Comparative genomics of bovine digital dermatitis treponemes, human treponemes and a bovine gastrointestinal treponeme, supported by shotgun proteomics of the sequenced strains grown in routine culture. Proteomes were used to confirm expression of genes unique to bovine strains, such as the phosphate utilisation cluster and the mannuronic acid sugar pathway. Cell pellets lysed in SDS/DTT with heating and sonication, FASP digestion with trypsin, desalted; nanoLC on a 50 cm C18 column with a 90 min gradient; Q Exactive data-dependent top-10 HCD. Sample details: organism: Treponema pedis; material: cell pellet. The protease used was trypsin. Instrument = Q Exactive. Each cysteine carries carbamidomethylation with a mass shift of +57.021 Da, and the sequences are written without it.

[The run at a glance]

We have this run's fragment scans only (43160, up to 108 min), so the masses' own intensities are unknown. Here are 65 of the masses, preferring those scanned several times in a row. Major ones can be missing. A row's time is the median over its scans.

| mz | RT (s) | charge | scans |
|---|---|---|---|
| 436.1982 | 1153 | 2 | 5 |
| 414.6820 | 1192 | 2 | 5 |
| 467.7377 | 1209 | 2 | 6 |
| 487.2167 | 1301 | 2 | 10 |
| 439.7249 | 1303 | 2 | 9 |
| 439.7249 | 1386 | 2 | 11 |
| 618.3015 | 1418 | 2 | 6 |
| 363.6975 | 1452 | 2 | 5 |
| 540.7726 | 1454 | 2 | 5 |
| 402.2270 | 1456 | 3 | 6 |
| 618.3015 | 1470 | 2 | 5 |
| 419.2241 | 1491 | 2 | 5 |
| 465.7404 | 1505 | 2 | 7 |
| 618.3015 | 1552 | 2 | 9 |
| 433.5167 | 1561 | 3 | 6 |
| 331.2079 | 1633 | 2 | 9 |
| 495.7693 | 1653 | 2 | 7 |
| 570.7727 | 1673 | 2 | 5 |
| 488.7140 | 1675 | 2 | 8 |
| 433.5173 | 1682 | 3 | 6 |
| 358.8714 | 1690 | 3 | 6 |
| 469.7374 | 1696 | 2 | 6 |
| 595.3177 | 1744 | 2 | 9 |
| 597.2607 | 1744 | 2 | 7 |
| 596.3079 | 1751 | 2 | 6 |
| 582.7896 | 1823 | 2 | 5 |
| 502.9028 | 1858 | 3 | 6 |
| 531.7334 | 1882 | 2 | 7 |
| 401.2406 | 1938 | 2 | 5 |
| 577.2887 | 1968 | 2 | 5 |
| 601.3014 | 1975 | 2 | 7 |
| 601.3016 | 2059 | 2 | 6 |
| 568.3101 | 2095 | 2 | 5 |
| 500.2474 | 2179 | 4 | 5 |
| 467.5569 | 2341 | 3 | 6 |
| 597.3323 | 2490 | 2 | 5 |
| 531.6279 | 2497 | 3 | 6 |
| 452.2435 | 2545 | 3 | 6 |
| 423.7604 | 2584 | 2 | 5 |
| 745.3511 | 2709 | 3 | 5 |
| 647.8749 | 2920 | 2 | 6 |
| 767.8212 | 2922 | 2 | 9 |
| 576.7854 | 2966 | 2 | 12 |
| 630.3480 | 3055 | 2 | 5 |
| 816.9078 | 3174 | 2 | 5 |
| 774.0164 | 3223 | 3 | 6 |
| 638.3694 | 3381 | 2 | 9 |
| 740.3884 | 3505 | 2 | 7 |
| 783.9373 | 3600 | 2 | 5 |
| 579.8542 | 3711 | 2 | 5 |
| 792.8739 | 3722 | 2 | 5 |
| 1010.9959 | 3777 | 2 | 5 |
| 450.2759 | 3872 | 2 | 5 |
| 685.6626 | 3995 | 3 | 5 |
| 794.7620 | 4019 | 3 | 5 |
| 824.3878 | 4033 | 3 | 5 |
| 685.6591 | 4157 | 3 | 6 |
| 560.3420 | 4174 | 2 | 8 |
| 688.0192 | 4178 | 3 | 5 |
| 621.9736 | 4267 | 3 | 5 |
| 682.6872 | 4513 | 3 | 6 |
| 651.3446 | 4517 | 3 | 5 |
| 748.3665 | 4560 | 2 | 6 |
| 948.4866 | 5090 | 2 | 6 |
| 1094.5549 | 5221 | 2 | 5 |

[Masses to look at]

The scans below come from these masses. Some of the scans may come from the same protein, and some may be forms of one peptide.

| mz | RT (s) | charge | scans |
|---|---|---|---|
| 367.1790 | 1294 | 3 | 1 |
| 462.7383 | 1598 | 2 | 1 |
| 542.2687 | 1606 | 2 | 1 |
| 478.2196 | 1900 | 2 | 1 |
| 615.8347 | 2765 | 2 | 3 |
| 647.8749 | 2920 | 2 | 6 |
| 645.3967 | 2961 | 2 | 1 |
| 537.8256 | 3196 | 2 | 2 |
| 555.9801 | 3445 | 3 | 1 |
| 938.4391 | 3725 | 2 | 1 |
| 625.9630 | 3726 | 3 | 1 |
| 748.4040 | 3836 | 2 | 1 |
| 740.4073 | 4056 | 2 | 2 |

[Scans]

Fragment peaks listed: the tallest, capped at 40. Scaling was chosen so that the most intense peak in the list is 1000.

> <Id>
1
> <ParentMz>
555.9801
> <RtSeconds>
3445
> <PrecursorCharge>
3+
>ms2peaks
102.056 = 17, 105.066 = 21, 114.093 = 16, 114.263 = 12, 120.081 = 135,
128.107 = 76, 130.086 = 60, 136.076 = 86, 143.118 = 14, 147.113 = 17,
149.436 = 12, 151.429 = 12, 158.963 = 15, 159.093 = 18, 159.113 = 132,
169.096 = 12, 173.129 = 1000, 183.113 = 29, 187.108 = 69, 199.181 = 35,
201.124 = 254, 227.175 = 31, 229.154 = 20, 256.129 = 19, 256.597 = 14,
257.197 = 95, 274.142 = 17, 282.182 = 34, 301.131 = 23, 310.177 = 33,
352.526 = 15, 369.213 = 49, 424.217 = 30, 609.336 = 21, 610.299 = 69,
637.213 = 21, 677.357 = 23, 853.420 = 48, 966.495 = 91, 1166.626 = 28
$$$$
ID: SILSVSLLDKWNYK, probability 0.99
From: Uncharacterized protein (TPE_0042, S5ZR86, Treponema pedis)
Ion assignments:
147.113  y1 +K
310.177  y2 +Y
424.217  y3 +N
610.299  y4 +W
853.420  y6 +DK
966.495  y7 +L
1166.626  y9 +SL
201.124  b2 +SI
130.086  y1-NH3
183.113  b2-H2O
173.129  a2
159.113  internal SV-CO
169.096  internal SV-H2O
187.108  internal SV
199.181  internal IL-CO
227.175  internal IL
256.129  internal SVS-H2O
274.142  internal SVS
301.131  internal WN
136.076  immonium Y
159.093  immonium W

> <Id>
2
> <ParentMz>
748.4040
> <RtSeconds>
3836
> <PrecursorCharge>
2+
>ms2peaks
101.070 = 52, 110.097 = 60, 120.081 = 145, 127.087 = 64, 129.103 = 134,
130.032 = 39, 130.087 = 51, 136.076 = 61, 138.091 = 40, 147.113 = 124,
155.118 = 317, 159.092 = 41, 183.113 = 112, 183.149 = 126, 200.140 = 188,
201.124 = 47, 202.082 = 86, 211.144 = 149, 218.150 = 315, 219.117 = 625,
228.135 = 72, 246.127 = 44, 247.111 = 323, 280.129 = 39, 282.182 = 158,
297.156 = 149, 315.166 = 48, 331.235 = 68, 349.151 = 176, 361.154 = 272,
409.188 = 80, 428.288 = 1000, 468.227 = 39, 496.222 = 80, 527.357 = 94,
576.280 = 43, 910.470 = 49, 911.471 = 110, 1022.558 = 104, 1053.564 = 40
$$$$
ID: M[Oxidation]VNISNFFVPLAK, probability 0.99
From: Uncharacterized protein (TPE_0042, S5ZR86, Treponema pedis)
Ion assignments:
147.113  y1 +K
218.150  y2 +A
331.235  y3 +L
428.288  y4 +P
527.357  y5 +V
247.111  b2 +M[Oxidation]V
361.154  b3 +N
129.103  y1-H2O
130.087  y1-NH3
200.140  y2-H2O
201.124  y2-NH3
183.113  b2-CH4SO
297.156  b3-CH4SO
219.117  a2
183.149  internal PL-CO
202.082  internal SN
211.144  internal PL
228.135  internal NI
282.182  internal PLA
315.166  internal NIS
349.151  internal SNF
409.188  internal NFF
496.222  internal SNFF
120.081  immonium F

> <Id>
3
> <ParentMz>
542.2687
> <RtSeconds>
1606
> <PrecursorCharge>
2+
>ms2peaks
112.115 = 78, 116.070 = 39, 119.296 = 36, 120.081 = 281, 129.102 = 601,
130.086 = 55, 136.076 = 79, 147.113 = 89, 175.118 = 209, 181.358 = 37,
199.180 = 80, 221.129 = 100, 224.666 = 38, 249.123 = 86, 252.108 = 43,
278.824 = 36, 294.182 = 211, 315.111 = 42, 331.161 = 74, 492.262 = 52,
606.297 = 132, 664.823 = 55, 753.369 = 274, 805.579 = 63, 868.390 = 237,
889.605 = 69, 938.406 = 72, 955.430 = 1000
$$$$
ID: KSDFNMSVR, probability 0.99
From: Uncharacterized protein (TPE_0042, S5ZR86, Treponema pedis)
Ion assignments:
175.118  y1 +R
492.262  y4 +MSV
606.297  y5 +N
753.369  y6 +F
868.390  y7 +D
955.430  y8 +S
331.161  b3 +KSD
938.406  y8-NH3
120.081  immonium F

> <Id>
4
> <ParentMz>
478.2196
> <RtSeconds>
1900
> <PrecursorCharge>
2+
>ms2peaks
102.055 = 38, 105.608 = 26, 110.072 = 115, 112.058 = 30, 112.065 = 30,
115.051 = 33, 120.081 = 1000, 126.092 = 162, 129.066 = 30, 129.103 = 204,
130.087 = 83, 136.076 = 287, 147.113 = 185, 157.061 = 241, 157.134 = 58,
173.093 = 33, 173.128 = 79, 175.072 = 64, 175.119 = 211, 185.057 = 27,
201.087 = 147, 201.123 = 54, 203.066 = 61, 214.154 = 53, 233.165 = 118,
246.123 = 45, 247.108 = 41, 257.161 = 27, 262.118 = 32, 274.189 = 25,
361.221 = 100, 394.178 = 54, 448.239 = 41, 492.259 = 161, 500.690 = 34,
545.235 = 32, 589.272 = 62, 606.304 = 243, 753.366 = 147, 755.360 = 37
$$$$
Compared with scan 3, this peptide measures about 128.10 Da lighter. Shared peaks include scan 3's y1, y4, y5 and y6. Moved by the same mass: that scan's b3 to 203.066 (b2 here).
ID: SDFNMSVR, probability 0.99
From: Uncharacterized protein (TPE_0042, S5ZR86, Treponema pedis)
Ion assignments:
175.119  y1 +R
274.189  y2 +V
361.221  y3 +S
492.259  y4 +M
606.304  y5 +N
753.366  y6 +F
203.066  b2 +SD
257.161  y2-NH3
589.272  y5-NH3
185.057  b2-H2O
175.072  a2
262.118  internal FN
120.081  immonium F

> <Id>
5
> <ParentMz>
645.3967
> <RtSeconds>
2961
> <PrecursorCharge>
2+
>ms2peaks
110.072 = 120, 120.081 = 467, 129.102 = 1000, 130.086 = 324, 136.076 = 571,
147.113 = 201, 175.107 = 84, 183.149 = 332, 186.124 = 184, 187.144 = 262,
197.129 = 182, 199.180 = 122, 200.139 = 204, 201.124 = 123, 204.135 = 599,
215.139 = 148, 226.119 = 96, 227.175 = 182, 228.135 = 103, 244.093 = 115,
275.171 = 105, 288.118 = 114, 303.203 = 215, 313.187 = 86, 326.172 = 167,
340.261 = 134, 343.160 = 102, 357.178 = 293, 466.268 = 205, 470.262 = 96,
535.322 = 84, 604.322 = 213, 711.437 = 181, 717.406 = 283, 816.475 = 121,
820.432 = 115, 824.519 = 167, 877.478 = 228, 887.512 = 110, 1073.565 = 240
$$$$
ID: KNELLLIYVGK, probability 0.99
From: Uncharacterized protein (TPE_0042, S5ZR86, Treponema pedis)
Ion assignments:
147.113  y1 +K
204.135  y2 +G
303.203  y3 +V
466.268  y4 +Y
711.437  b6
824.519  b7 +I
129.102  y1-H2O
130.086  y1-NH3
186.124  y2-H2O
226.119  b2-NH3
535.322  b9-NH3²⁺
340.261  internal LLL
357.178  internal NEL
470.262  internal NELL
136.076  immonium Y
Likely co-fragmented peptide: ITADAVIVCIGR (2+), giving b2 215.139, y5 604.322, y6 717.406, y7 816.475, y8 887.512

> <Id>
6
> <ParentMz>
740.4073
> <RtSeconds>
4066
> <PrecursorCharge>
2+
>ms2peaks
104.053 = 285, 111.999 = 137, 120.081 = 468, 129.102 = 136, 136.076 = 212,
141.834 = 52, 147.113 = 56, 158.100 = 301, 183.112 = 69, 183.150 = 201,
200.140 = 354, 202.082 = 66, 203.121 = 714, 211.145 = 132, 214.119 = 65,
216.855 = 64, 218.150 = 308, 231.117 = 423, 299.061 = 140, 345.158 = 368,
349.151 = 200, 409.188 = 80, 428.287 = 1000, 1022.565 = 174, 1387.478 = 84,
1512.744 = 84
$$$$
Against scan 2, this peptide measures about 15.99 Da lighter. The peaks in common include that scan's y1, y2 and y4. Moved by the same mass: scan 2's b2 to 231.117, b3 to 345.158.
ID: MVNISNFFVPLAK, probability 0.99
From: Uncharacterized protein (TPE_0042, S5ZR86, Treponema pedis)
Ion assignments:
147.113  y1 +K
218.150  y2 +A
428.287  y4 +PL
1022.565  y9
231.117  b2 +MV
345.158  b3 +N
129.102  y1-H2O
200.140  y2-H2O
203.121  a2
183.150  internal PL-CO
202.082  internal SN
211.145  internal PL
214.119  internal VN
349.151  internal SNF
409.188  internal NFF
104.053  immonium M
120.081  immonium F

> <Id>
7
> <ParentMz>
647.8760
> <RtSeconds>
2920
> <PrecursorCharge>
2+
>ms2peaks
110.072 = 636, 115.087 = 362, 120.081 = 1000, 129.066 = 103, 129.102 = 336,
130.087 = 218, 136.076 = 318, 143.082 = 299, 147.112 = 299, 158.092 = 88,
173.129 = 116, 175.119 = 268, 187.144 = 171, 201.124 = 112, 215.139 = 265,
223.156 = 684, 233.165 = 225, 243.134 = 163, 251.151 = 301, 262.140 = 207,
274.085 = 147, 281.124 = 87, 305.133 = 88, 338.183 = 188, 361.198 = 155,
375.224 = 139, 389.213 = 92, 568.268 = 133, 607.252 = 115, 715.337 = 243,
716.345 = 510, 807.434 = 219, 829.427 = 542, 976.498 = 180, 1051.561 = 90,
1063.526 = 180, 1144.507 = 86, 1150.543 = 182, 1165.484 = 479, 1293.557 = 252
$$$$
ID: HIQSVIEILDK, probability 0.99
From: Uncharacterized protein (TPE_0042, S5ZR86, Treponema pedis)
Ion assignments:
147.112  y1 +K
262.140  y2 +D
375.224  y3 +L
251.151  b2 +HI
807.434  b7
129.102  y1-H2O
130.087  y1-NH3
361.198  b3-H2O
223.156  a2
110.072  immonium H

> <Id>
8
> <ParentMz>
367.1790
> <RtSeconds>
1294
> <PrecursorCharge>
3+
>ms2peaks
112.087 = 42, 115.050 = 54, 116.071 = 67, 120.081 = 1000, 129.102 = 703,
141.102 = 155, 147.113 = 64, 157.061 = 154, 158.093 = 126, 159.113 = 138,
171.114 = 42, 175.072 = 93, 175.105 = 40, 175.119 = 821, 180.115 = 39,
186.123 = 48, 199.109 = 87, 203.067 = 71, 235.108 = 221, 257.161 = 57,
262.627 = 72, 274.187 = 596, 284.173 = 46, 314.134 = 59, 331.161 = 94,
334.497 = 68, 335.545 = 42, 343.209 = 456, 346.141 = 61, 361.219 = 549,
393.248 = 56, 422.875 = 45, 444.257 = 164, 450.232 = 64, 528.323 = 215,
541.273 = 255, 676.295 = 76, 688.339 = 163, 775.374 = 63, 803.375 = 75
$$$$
Relative to scan 4, this peptide measures about 144.09 Da heavier. Recurring here: that scan's y1, y2 and y3.
ID: KSDFNM[Oxidation]SVR, probability 0.98
From: Uncharacterized protein (TPE_0042, S5ZR86, Treponema pedis)
Ion assignments:
175.119  y1 +R
274.187  y2 +V
361.219  y3 +S
331.161  b3 +KSD
158.093  y1-NH3
257.161  y2-NH3
343.209  y3-H2O
444.257  y4-CH4SO
199.109  b2-NH3
314.134  b3-NH3
175.072  internal SD-CO
203.067  internal SD
112.087  immonium R-NH3
120.081  immonium F

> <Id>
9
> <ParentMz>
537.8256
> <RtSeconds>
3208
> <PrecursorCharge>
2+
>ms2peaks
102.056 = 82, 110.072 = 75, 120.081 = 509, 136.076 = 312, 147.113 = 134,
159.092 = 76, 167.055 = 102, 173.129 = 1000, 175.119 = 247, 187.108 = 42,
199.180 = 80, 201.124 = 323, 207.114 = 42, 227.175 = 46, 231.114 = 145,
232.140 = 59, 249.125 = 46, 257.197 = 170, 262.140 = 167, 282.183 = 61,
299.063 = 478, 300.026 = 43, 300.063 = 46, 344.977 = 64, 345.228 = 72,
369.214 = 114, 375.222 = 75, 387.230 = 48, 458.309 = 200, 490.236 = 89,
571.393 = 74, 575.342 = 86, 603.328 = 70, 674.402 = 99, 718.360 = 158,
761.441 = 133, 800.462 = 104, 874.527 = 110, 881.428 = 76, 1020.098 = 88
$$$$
Relative to scan 1, this peptide measures about 591.28 Da lighter. Recurring here: scan 1's b2 and y1. Shifted by that mass: scan 1's y6 to 262.140 (y2 here), y7 to 375.222 (y3 here), y9 to 575.342 (y5 here).
ID: SILSVSLLDK, probability 0.99
From: Uncharacterized protein (TPE_0042, S5ZR86, Treponema pedis)
Ion assignments:
147.113  y1 +K
262.140  y2 +D
375.222  y3 +L
575.342  y5 +SL
674.402  y6 +V
761.441  y7 +S
874.527  y8 +L
201.124  b2 +SI
173.129  a2
Likely co-fragmented peptide: EFDNLLLGR (2+), giving y1 175.119, y2 232.140, y3 345.228, y4 458.309, y5 571.393, y7 800.462

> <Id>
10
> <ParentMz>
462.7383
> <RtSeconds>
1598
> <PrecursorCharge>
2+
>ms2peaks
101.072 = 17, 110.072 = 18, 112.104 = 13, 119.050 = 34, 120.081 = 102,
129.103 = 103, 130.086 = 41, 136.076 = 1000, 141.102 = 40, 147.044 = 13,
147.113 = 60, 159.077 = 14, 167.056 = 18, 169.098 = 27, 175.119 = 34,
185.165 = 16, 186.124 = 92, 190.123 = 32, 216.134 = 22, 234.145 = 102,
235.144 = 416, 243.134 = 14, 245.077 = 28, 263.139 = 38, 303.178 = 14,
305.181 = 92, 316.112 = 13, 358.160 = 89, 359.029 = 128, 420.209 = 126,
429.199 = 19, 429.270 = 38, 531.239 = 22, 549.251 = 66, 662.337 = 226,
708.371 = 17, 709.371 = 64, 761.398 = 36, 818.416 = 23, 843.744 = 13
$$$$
ID: YVLEDASK, probability 0.99
From: Uncharacterized protein (TPE_0042, S5ZR86, Treponema pedis)
Ion assignments:
147.113  y1 +K
234.145  y2 +S
305.181  y3 +A
420.209  y4 +D
549.251  y5 +E
662.337  y6 +L
761.398  y7 +V
263.139  b2 +YV
129.103  y1-H2O
130.086  y1-NH3
216.134  y2-H2O
531.239  y5-H2O
235.144  a2
159.077  internal AS
243.134  internal LE
245.077  internal ED
316.112  internal EDA
358.160  internal LED
429.199  internal LEDA
136.076  immonium Y

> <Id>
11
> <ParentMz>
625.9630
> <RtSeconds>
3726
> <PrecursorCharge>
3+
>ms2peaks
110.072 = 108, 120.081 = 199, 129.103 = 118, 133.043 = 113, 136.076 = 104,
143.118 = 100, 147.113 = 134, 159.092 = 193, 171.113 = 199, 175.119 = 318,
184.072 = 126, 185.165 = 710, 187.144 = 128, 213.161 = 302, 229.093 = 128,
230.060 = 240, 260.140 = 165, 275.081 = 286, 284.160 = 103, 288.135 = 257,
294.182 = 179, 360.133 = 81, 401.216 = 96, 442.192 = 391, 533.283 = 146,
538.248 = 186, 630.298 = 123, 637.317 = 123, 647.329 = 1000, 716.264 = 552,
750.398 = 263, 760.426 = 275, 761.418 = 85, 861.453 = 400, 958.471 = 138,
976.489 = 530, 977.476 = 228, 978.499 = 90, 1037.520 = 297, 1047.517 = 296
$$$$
ID: CNPTENLADTINNMIR, probability 0.99
From: Uncharacterized protein (TPE_0042, S5ZR86, Treponema pedis)
Ion assignments:
175.119  y1 +R
533.283  y4 +NMI
647.329  y5 +N
760.426  y6 +I
861.453  y7 +T
976.489  y8 +D
1047.517  y9 +A
275.081  b2 +CN
716.264  b6
630.298  y5-NH3
958.471  y8-H2O
133.043  a1
229.093  internal NN
360.133  internal NNM
442.192  internal NPTE

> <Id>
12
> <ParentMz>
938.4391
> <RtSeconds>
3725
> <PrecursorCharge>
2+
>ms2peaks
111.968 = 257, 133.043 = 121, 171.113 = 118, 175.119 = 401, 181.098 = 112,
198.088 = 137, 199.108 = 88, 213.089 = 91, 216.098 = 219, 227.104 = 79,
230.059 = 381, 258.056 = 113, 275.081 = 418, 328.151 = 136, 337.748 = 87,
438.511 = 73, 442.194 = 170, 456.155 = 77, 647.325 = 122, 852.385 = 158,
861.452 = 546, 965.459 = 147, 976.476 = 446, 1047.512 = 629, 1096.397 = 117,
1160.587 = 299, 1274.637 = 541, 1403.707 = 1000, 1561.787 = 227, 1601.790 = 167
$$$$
Same neutral mass as scan 11, in a different charge state and at about the same time. The peaks in common include that scan's b2, y1, y5, y7, y8 and y9.
ID: CNPTENLADTINNMIR, probability 0.99
From: Uncharacterized protein (TPE_0042, S5ZR86, Treponema pedis)
Ion assignments:
175.119  y1 +R
647.325  y5
861.452  y7 +TI
976.476  y8 +D
1047.512  y9 +A
1160.587  y10 +L
1274.637  y11 +N
1403.707  y12 +E
1601.790  y14 +PT
275.081  b2 +CN
258.056  b2-NH3
456.155  b4-NH3
133.043  a1
171.113  internal PT-CO
199.108  internal PT

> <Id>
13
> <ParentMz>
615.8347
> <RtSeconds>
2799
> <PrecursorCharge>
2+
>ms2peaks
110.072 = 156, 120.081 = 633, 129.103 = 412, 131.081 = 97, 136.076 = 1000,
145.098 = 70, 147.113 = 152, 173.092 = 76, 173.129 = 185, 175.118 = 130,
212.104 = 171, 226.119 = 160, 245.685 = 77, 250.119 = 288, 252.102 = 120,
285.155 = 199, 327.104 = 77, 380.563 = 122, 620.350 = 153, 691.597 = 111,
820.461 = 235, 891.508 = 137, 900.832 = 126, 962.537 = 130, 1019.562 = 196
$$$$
ID: NPGAASIIQGFR, probability 0.99
From: Uncharacterized protein (TPE_0042, S5ZR86, Treponema pedis)
Ion assignments:
175.118  y1 +R
620.350  y5
820.461  y7 +SI
891.508  y8 +A
962.537  y9 +A
1019.562  y10 +G
212.104  b2 +NP
252.102  b3-NH3
226.119  internal PGA
120.081  immonium F

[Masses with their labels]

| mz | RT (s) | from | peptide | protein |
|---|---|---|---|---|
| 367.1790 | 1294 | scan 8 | KSDFNM[Oxidation]SVR | Uncharacterized protein (S5ZR86) |
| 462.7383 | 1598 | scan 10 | YVLEDASK | Uncharacterized protein (S5ZR86) |
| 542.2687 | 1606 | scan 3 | KSDFNMSVR | Uncharacterized protein (S5ZR86) |
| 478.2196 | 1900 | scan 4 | SDFNMSVR | Uncharacterized protein (S5ZR86) |
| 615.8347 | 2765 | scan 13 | NPGAASIIQGFR | Uncharacterized protein (S5ZR86) |
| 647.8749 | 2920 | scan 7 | HIQSVIEILDK | Uncharacterized protein (S5ZR86) |
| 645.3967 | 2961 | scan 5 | KNELLLIYVGK | Uncharacterized protein (S5ZR86) |
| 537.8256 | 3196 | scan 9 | SILSVSLLDK | Uncharacterized protein (S5ZR86) |
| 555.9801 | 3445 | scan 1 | SILSVSLLDKWNYK | Uncharacterized protein (S5ZR86) |
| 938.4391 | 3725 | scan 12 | CNPTENLADTINNMIR | Uncharacterized protein (S5ZR86) |
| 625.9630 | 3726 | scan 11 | CNPTENLADTINNMIR | Uncharacterized protein (S5ZR86) |
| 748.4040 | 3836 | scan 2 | M[Oxidation]VNISNFFVPLAK | Uncharacterized protein (S5ZR86) |
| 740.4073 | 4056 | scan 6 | MVNISNFFVPLAK | Uncharacterized protein (S5ZR86) |

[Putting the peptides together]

- Scans 1, 2, 3, 4, 5, 6, 7, 8, 9, 10, 11, 12 and 13: 10 peptides of Uncharacterized protein (TPE_0042, S5ZR86, Treponema pedis). These scans cover residues 1-49, 60-73, 81-88 and 119-141 of its 349 residues.